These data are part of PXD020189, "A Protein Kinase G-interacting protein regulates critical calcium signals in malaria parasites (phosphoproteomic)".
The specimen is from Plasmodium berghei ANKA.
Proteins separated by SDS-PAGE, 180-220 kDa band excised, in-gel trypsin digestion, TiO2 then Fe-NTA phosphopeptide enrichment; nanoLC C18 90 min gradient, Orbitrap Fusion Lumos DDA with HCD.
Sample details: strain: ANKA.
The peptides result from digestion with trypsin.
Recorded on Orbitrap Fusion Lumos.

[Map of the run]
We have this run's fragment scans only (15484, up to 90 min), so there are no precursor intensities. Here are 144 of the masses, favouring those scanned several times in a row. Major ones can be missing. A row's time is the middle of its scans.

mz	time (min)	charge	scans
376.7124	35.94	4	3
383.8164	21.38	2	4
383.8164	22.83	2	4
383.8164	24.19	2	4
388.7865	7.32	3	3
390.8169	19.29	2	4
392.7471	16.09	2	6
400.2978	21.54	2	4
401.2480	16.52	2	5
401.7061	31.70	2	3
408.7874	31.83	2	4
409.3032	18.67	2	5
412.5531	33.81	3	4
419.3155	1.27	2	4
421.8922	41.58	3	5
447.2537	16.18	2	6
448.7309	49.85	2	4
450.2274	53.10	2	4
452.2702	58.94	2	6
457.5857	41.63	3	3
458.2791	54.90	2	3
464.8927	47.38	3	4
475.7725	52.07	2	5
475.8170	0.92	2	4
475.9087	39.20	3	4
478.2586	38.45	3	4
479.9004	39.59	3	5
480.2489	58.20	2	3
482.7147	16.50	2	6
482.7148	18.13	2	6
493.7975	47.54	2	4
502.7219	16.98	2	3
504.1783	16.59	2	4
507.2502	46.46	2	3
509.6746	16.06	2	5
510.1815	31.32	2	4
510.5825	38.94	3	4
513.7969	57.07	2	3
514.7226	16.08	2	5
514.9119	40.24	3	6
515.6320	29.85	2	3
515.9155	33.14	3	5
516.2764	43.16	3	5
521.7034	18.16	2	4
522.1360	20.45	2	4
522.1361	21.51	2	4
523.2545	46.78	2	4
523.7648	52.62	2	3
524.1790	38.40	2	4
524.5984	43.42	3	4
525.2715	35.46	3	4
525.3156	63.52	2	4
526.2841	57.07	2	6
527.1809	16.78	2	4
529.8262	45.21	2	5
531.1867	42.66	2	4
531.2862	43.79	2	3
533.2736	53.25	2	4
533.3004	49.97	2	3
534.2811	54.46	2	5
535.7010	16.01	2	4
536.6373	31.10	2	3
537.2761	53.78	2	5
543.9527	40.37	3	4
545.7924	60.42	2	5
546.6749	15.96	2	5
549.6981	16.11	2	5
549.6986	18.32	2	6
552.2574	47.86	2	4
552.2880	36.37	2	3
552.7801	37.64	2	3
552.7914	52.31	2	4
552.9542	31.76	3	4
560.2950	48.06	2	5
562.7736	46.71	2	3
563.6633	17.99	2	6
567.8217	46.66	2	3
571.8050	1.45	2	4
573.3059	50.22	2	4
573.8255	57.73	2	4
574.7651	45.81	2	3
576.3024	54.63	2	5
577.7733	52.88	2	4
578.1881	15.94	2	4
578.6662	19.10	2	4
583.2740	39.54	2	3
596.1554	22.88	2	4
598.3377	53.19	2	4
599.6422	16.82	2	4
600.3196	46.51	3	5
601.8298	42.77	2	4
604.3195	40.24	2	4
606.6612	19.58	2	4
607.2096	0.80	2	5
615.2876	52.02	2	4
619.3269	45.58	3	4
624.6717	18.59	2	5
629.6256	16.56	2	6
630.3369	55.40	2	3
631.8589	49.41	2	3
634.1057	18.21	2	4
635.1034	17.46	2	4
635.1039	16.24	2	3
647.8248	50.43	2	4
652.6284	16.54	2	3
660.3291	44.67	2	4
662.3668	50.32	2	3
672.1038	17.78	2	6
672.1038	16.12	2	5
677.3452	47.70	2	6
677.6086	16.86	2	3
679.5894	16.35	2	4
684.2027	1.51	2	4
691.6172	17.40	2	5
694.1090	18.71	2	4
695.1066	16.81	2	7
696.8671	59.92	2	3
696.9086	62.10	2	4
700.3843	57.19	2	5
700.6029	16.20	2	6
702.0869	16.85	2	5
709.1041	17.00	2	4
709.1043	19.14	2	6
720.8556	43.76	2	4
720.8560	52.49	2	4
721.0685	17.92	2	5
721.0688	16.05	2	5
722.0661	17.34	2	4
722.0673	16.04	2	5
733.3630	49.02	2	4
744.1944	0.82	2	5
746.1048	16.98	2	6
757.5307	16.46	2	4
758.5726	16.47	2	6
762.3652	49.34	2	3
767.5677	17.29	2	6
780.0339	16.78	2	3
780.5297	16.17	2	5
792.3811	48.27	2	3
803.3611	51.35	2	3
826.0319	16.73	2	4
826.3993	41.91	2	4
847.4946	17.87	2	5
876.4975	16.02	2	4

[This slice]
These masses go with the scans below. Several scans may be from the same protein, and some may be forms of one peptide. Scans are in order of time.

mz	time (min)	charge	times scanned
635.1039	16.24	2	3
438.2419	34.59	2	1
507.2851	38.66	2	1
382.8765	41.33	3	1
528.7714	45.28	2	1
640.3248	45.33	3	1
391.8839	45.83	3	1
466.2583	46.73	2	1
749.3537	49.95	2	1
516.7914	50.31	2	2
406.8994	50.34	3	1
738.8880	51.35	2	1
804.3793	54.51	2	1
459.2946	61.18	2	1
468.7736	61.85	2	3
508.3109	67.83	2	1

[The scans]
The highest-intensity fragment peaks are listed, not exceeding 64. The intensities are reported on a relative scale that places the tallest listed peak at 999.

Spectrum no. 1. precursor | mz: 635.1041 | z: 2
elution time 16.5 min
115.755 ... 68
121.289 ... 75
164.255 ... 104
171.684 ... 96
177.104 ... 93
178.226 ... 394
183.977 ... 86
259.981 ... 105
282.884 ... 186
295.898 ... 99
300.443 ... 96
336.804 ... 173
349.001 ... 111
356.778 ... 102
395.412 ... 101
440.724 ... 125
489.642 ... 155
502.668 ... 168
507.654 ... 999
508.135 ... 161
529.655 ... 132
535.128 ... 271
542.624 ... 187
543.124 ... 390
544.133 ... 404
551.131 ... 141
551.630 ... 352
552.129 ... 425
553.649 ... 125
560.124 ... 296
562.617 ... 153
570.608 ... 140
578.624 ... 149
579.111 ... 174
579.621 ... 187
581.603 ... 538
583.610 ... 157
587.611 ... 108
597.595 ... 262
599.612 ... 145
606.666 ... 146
Candidates, best first: unidentified

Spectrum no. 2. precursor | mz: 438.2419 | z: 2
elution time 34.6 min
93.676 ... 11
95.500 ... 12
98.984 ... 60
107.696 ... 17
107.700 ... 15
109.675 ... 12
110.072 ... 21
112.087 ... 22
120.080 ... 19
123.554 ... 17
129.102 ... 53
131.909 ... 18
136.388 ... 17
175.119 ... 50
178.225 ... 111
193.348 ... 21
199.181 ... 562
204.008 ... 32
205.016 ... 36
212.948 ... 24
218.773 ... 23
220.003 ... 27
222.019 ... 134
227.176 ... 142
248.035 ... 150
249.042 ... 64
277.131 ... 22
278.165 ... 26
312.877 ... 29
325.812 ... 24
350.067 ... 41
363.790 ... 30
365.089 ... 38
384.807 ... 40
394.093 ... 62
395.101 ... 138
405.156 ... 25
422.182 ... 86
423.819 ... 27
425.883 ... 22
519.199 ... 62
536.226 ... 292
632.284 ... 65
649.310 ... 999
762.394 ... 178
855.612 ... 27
Candidates, best first:
* IIINSC(cam)R (0.99)
Fragment ions: y5 at 649.310, a2 at 199.181, y4 at 536.226, y6 at 762.394, b2 at 227.176, y3 at 422.182, y5-NH3 at 632.284, y4-NH3 at 519.199, y1 at 175.119, y3-NH3 at 405.156, immonium R-NH3 at 112.087

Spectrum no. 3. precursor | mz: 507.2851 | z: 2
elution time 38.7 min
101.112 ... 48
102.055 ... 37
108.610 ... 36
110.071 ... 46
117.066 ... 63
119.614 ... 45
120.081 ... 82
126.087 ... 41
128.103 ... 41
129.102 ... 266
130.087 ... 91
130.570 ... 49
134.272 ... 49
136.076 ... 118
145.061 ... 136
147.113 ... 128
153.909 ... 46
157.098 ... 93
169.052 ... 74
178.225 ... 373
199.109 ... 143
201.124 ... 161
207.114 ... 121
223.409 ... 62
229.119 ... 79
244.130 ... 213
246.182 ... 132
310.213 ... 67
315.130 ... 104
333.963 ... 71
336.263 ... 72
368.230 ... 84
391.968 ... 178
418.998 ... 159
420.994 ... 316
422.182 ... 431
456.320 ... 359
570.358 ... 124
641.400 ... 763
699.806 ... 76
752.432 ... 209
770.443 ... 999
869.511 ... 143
Candidates, best first:
* SGVEANPIVK (0.99)
Fragment ions: y7 at 770.443, y6 at 641.400, y4 at 456.320, y1-H2O at 129.102, b3 at 244.130, y7-H2O at 752.432, int. VE-CO at 201.124, y8 at 869.511, b2 at 145.061, y2 at 246.182, y1 at 147.113, y5 at 570.358, int. EAN at 315.130, int. GV at 157.098, y1-NH3 at 130.087, int. VE at 229.119, int. PIV at 310.213, a2 at 117.066, immonium E at 102.055

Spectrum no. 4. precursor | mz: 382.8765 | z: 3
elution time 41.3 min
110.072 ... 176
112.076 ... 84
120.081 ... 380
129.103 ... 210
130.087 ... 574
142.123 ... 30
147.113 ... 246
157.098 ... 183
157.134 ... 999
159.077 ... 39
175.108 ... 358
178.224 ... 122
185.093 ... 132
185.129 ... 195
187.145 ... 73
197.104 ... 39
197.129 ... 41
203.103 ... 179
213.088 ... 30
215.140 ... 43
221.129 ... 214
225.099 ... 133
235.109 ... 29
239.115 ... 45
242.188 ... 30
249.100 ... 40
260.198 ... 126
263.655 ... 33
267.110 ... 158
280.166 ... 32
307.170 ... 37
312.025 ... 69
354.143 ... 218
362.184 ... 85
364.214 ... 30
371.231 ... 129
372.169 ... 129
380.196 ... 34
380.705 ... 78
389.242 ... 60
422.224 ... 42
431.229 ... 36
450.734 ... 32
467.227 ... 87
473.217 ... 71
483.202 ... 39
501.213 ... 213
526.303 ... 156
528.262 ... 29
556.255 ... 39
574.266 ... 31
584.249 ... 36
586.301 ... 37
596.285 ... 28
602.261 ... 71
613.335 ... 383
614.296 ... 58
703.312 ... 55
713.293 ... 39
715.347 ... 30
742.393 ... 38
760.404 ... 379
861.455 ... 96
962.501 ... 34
Candidates, best first:
* ALTTFSHELK (0.99)
Fragment ions: a2 at 157.134, y1-NH3 at 130.087, y5 at 613.335, immonium F at 120.081, y6 at 760.404, int. TT-CO at 175.108, y1 at 147.113, int. SHE at 354.143, int. FSHE at 501.213, y1-H2O at 129.103, b2 at 185.129, int. TT at 203.103, immonium H at 110.072, int. HE at 267.110, y4 at 526.303, int. SH at 225.099, int. TT-H2O at 185.093, y3-H2O at 371.231, int. FSH at 372.169, y2 at 260.198, y7 at 861.455, int. SHEL at 467.227, int. HEL-H2O at 362.184, y6++ at 380.705, int. LT-CO at 187.145, int. TFSH at 473.217, y3 at 389.242, int. HE-CO at 239.115, int. LT at 215.140, y7-H2O++ at 422.224, int. LT-H2O at 197.129, int. HE-H2O at 249.100, int. SH-CO at 197.104, y6-H2O at 742.393, y5++ at 307.170, y7++ at 431.229, y8 at 962.501, int. HEL at 380.196, y4++ at 263.655, y2-H2O at 242.188, int. FS at 235.109

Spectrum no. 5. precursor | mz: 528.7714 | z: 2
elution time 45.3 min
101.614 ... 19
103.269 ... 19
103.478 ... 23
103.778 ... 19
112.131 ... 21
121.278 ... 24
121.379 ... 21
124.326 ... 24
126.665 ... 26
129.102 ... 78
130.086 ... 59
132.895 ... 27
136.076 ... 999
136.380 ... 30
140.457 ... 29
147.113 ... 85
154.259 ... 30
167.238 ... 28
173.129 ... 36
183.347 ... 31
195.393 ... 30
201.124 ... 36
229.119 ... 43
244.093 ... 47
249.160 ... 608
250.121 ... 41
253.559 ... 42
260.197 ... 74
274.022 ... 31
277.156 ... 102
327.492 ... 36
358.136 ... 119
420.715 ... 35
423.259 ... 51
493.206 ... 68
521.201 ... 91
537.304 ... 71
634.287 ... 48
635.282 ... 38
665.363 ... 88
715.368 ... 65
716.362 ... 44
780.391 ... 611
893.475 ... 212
Candidates, best first:
* YLDQNYLK (0.99)
Fragment ions: immonium Y at 136.076, y6 at 780.391, a2 at 249.160, y7 at 893.475, int. DQN at 358.136, b2 at 277.156, int. DQNY at 521.201, y5 at 665.363, y1 at 147.113, y1-H2O at 129.102, y2 at 260.197, y4 at 537.304, y1-NH3 at 130.086, y3 at 423.259, b5 at 634.287, int. DQ at 244.093, int. LD at 229.119, int. LD-CO at 201.124

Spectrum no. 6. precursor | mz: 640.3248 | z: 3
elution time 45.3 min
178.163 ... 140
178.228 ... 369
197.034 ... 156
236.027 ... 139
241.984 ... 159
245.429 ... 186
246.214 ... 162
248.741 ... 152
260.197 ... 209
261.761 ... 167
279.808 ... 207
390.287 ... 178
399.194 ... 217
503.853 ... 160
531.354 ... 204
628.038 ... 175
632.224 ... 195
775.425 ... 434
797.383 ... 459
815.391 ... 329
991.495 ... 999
Candidates, best first:
* KLENDQSISEEDTGILK (0.90)
Fragment ions: y9 at 991.495, b7-H2O at 797.383, y7 at 775.425, b7 at 815.391, b7-H2O++ at 399.194, y2 at 260.197, y5 at 531.354

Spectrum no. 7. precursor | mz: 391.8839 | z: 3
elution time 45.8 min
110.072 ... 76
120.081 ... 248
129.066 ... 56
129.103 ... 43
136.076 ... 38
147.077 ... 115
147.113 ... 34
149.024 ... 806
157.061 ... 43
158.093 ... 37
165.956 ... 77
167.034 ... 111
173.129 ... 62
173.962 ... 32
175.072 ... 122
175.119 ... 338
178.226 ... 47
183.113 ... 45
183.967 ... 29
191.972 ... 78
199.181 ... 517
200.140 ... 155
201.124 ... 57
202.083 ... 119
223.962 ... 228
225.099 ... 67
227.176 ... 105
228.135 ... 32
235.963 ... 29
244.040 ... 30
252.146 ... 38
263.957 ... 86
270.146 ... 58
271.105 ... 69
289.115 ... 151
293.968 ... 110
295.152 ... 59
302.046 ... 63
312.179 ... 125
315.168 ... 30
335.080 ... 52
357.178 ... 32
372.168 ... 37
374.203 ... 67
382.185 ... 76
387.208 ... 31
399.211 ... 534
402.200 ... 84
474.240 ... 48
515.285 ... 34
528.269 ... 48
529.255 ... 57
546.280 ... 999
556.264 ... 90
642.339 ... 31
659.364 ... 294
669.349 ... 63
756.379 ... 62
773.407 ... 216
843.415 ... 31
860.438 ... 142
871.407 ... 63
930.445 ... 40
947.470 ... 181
Candidates, best first:
* IISSNIFSHR (0.99)
Fragment ions: y4 at 546.280, y3 at 399.211, a2 at 199.181, y1 at 175.119, y5 at 659.364, immonium F at 120.081, y6 at 773.407, y8 at 947.470, int. NI-CO at 200.140, int. SSN at 289.115, y7 at 860.438, y2 at 312.179, int. SS at 175.072, int. SN at 202.083, int. SS-CO at 147.077, b2 at 227.176, int. ISSN at 402.200, y3-NH3 at 382.185, immonium H at 110.072, int. SSN-H2O at 271.105, int. SH at 225.099, int. IS-CO at 173.129, y6-NH3 at 756.379, y2-NH3 at 295.152, y4-NH3 at 529.255, int. IS at 201.124, y4-H2O at 528.269, y8++ at 474.240, int. IS-H2O at 183.113, int. SS-H2O at 157.061, y8-NH3 at 930.445, int. FSH at 372.168, y1-NH3 at 158.093, b5 at 515.285, int. NI at 228.135, y5-NH3 at 642.339, y6++ at 387.208, y7-NH3 at 843.415, int. SNI at 315.168

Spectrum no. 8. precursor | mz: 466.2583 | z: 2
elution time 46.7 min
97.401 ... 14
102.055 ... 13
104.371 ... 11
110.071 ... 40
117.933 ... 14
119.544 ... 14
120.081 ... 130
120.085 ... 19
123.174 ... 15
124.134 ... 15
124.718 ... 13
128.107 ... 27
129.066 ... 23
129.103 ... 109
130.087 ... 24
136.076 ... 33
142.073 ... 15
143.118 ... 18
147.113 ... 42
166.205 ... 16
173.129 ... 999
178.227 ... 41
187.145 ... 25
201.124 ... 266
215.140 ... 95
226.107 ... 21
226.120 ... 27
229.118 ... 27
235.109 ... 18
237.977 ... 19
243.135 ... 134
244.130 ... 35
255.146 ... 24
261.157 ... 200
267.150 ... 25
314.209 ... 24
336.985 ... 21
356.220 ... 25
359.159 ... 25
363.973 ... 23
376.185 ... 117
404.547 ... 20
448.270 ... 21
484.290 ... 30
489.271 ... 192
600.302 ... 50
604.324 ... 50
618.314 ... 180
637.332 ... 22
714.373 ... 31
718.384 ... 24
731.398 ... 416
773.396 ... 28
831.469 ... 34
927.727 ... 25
Candidates, best first:
* SILEIDNK (0.99)
Fragment ions: a2 at 173.129, y6 at 731.398, b2 at 201.124, y2 at 261.157, y4 at 489.271, y5 at 618.314, int. LE at 243.135, y3 at 376.185, y1-H2O at 129.103, int. LE-CO at 215.140, y5-H2O at 600.302, y1 at 147.113, y2-NH3 at 244.130, y6-NH3 at 714.373, int. ID at 229.118, y3-NH3 at 359.159, int. ILE at 356.220, b3 at 314.209, y1-NH3 at 130.087, immonium E at 102.055

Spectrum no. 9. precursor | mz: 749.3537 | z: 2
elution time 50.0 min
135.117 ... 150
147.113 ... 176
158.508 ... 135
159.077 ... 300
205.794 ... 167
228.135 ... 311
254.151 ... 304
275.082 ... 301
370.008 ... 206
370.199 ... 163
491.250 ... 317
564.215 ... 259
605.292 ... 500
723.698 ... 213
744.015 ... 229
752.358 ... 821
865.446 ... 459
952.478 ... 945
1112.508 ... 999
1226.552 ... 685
Candidates, best first:
* ASINC(cam)SIFNTNEK (0.99)
Fragment ions: y9 at 1112.508, y8 at 952.478, y6 at 752.358, y10 at 1226.552, y5 at 605.292, y7 at 865.446, y4 at 491.250, int. IN at 228.135, b3-H2O at 254.151, int. NC(cam) at 275.082, b2 at 159.077, y1 at 147.113

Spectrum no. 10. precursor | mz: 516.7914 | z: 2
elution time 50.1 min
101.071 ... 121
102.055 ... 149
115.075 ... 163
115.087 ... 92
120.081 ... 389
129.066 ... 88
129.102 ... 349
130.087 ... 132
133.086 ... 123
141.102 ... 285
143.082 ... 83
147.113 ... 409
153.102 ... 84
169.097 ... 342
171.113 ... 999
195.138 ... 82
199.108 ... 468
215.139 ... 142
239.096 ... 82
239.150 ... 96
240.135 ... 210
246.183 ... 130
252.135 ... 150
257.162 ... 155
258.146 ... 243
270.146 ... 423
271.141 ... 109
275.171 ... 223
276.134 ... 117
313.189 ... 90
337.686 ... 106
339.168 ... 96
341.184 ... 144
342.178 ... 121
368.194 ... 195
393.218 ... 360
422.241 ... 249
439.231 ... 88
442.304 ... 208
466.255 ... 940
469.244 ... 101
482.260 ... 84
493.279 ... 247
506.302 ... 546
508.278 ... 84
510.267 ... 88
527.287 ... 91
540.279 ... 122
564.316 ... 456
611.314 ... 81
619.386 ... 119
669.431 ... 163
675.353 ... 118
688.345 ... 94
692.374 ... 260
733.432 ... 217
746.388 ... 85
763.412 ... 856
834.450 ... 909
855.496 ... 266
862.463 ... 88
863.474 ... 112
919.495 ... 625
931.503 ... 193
Candidates, best first:
* LGENIIM(ox)VK (0.99)
Fragment ions: b2 at 171.113, y8 at 919.495, y4 at 506.302, y1 at 147.113, y3 at 393.218, y1-H2O at 129.102, y8-CH4SO at 855.496, y6 at 733.432, y4-CH4SO at 442.304, y6-CH4SO at 669.431, immonium E at 102.055, y1-NH3 at 130.087, y2 at 246.183, y5 at 619.386, b5 at 527.287, b2-H2O at 153.102, prec-NH3++ at 508.278

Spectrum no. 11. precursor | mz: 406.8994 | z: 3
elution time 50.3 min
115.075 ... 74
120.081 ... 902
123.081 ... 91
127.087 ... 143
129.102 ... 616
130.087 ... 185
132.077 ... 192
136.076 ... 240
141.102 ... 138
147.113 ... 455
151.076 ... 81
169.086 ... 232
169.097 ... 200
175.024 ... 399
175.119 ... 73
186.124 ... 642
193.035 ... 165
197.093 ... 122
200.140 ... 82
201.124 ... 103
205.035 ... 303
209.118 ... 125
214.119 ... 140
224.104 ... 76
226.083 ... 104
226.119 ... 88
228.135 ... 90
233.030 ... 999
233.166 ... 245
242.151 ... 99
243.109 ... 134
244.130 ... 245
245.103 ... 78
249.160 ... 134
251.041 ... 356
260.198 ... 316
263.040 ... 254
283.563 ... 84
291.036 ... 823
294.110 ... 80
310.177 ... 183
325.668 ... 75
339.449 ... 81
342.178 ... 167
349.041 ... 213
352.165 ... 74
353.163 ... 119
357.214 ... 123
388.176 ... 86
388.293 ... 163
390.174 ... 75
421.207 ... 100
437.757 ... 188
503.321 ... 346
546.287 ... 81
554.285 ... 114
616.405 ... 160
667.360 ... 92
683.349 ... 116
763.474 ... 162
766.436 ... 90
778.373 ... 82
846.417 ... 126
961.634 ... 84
Candidates, best first:
* NVNQFIDKLK (0.99)
Fragment ions: immonium F at 120.081, a2 at 186.124, y1-H2O at 129.102, y1 at 147.113, y4 at 503.321, y2 at 260.198, y7-NH3++ at 437.757, y1-NH3 at 130.087, int. VNQ at 342.178, y3 at 388.293, y6 at 763.474, y5 at 616.405, b2 at 214.119, int. IDK at 357.214, b2-NH3 at 197.093

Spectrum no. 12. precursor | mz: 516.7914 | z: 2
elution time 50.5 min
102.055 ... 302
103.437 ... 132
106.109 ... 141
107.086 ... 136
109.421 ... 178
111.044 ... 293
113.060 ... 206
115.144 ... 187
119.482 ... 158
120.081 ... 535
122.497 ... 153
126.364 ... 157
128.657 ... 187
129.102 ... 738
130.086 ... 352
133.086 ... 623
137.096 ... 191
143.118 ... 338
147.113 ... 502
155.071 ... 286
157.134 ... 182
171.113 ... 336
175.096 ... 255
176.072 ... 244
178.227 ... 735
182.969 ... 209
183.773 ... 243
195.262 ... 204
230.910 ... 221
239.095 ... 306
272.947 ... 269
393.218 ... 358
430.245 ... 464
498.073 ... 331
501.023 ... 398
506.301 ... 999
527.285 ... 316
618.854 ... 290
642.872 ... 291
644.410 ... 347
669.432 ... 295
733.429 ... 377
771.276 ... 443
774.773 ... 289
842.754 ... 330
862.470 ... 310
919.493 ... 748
The same precursor as scan 10 and at about the same time. The peaks in common include scan 10's b2, b5, y1, y3, y4, y6 and y8.
Candidates, best first:
* LGENIIM(ox)VK (0.99)
Fragment ions: y4 at 506.301, y8 at 919.493, y1-H2O at 129.102, y1 at 147.113, y6 at 733.429, y3 at 393.218, y1-NH3 at 130.086, a2 at 143.118, b2 at 171.113, b5 at 527.285, y7 at 862.470, immonium E at 102.055, y6-CH4SO at 669.432

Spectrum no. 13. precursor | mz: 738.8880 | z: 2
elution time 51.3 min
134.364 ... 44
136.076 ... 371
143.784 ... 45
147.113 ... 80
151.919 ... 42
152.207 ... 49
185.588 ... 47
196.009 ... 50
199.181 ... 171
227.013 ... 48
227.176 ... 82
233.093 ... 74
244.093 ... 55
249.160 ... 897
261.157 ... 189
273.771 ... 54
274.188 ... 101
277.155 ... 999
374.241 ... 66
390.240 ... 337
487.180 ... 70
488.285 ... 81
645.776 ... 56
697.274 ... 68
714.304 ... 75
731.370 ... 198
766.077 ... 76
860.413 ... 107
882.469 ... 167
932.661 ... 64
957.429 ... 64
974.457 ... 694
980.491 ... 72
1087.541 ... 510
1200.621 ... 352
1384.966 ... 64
Candidates, best first:
* IYLINENENINK (0.99)
Fragment ions: b2 at 277.155, a2 at 249.160, y8 at 974.457, y9 at 1087.541, immonium Y at 136.076, y10 at 1200.621, b3 at 390.240, y6 at 731.370, y2 at 261.157, int. LI-CO at 199.181, y7 at 860.413, int. LI at 227.176, y4 at 488.285, y1 at 147.113, int. NENE at 487.180, y3 at 374.241, y8-NH3 at 957.429, int. NE at 244.093

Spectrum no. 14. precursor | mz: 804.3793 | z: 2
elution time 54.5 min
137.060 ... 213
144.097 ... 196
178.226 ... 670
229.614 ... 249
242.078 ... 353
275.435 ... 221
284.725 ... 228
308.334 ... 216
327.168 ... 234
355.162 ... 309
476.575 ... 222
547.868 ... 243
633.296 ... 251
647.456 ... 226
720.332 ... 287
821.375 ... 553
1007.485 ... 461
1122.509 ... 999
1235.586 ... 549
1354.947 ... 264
Candidates, best first:
* N(deam)GSIIDSVTSDTNQR (0.90)
Fragment ions: y10 at 1122.509, y7 at 821.375, y11 at 1235.586, y9 at 1007.485, b3-H2O at 242.078, b4-H2O at 355.162, y6 at 720.332, y5 at 633.296

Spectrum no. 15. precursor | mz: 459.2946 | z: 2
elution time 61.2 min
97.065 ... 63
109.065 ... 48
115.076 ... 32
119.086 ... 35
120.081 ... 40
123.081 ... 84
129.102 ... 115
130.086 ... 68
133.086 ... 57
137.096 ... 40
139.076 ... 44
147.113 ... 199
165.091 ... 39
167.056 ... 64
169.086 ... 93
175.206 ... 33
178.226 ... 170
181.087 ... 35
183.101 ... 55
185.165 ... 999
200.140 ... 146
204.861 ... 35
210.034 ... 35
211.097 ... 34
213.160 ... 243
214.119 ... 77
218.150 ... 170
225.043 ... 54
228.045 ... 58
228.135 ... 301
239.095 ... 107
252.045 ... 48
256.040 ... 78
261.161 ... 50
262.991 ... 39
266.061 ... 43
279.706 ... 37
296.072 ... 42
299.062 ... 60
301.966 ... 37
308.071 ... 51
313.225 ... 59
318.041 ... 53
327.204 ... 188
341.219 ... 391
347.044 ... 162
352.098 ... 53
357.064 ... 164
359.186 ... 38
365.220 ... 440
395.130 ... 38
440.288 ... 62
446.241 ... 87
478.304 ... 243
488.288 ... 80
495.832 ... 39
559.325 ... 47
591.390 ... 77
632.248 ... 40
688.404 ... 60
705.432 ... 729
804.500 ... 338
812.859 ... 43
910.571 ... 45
Candidates, best first:
* IVNLIFAK (0.99)
Fragment ions: a2 at 185.165, y6 at 705.432, y3 at 365.220, int. NLI at 341.219, y7 at 804.500, int. NL at 228.135, b2 at 213.160, y4 at 478.304, y1 at 147.113, b3 at 327.204, y2 at 218.150, y2-H2O at 200.140, y1-H2O at 129.102, int. NLIF at 488.288, y5 at 591.390, int. VN at 214.119, y1-NH3 at 130.086, b4 at 440.288, y6-NH3 at 688.404, int. IF at 261.161, immonium F at 120.081

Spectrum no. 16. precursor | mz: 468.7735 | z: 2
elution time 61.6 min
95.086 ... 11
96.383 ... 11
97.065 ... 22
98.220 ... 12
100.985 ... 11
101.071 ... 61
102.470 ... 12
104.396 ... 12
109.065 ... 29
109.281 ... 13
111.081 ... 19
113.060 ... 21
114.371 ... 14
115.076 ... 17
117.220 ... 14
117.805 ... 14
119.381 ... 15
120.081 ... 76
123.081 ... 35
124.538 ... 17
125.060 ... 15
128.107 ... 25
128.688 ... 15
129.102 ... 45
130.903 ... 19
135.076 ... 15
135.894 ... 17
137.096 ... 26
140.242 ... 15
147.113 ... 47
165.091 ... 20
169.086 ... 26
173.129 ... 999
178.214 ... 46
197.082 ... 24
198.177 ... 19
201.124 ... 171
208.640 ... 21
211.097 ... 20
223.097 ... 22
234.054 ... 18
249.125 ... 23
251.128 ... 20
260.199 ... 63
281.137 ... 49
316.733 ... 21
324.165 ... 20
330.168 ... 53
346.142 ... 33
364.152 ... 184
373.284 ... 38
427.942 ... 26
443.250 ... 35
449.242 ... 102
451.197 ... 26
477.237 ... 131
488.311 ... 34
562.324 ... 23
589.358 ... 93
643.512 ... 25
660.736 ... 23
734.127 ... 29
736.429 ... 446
Candidates, best first:
* TVFTDLIK (0.99)
Fragment ions: a2 at 173.129, y6 at 736.429, int. FTD at 364.152, b2 at 201.124, int. FTDL at 477.237, b4 at 449.242, y5 at 589.358, immonium F at 120.081, y2 at 260.199, int. TDL at 330.168, y1 at 147.113, y1-H2O at 129.102, y3 at 373.284, int. TDLI at 443.250, y4 at 488.311, int. FTD-H2O at 346.142, int. FT at 249.125

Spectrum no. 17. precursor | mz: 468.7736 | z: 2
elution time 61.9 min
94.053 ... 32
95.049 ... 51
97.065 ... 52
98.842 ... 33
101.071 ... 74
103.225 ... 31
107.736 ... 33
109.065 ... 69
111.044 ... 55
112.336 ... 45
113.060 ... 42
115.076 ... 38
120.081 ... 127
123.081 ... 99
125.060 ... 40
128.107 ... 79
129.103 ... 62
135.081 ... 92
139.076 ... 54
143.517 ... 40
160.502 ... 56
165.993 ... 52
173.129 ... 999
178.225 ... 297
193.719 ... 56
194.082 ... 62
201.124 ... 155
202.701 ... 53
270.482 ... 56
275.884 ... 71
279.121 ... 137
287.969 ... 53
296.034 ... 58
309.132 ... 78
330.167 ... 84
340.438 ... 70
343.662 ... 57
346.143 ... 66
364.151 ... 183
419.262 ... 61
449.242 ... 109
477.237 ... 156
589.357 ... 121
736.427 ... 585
The same precursor as scan 16 and at about the same time. Shared peaks include scan 16's b2, b4, y5 and y6.
Candidates, best first:
* TVFTDLIK (0.85)
Fragment ions: a2 at 173.129, y6 at 736.427, int. FTD at 364.151, int. FTDL at 477.237, b2 at 201.124, immonium F at 120.081, y5 at 589.357, b4 at 449.242, int. TDL at 330.167, y1-H2O at 129.103

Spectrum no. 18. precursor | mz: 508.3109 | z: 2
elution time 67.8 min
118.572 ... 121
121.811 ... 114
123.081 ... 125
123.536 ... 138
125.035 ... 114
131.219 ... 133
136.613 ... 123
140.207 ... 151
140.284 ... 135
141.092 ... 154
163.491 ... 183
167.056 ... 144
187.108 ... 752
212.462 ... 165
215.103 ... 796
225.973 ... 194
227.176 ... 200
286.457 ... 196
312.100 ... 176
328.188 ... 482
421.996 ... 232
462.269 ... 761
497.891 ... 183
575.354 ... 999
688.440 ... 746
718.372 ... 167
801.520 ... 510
Candidates, best first:
* DVLLILSSR (0.99)
Fragment ions: y5 at 575.354, b2 at 215.103, y4 at 462.269, a2 at 187.108, y6 at 688.440, y7 at 801.520, b3 at 328.188, int. LL at 227.176

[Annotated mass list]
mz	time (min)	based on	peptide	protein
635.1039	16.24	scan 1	unknown	-
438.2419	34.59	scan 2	IIINSC(cam)R	Condensin-2 complex subunit D3, putative (A0A509ALG6)
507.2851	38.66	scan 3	SGVEANPIVK	Condensin-2 complex subunit D3, putative (A0A509ALG6)
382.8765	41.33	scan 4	ALTTFSHELK	Condensin-2 complex subunit D3, putative (A0A509ALG6)
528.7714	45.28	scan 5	YLDQNYLK	Condensin-2 complex subunit D3, putative (A0A509ALG6)
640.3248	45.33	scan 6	KLENDQSISEEDTGILK	Condensin-2 complex subunit D3, putative (A0A509ALG6)
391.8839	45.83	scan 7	IISSNIFSHR	Condensin-2 complex subunit D3, putative (A0A509ALG6)
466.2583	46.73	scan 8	SILEIDNK	Condensin-2 complex subunit D3, putative (A0A509ALG6)
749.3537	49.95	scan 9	ASINC(cam)SIFNTNEK	Condensin-2 complex subunit D3, putative (A0A509ALG6)
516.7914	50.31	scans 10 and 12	LGENIIM(ox)VK	Condensin-2 complex subunit D3, putative (A0A509ALG6)
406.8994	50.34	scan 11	NVNQFIDKLK	Condensin-2 complex subunit D3, putative (A0A509ALG6)
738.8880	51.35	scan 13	IYLINENENINK	Condensin-2 complex subunit D3, putative (A0A509ALG6)
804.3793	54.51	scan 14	N(deam)GSIIDSVTSDTNQR	Condensin-2 complex subunit D3, putative (A0A509ALG6)
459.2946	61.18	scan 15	IVNLIFAK	Condensin-2 complex subunit D3, putative (A0A509ALG6)
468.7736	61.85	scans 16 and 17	TVFTDLIK	Condensin-2 complex subunit D3, putative (A0A509ALG6)
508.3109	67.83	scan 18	DVLLILSSR	Condensin-2 complex subunit D3, putative (A0A509ALG6)

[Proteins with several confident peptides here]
- Scans 2, 3, 4, 5, 6, 7, 8, 9, 10, 11, 12, 13, 14, 15, 16, 17 and 18: 15 peptides of Condensin-2 complex subunit D3, putative (PBANKA_0913000, A0A509ALG6). These scans cover residues 239-255, 342-349, 457-471, 503-510, 588-595, 704-713, 815-827, 843-852, 863-887, 1019-1030, 1141-1150, 1229-1237 and 1487-1495 of its 1706 residues.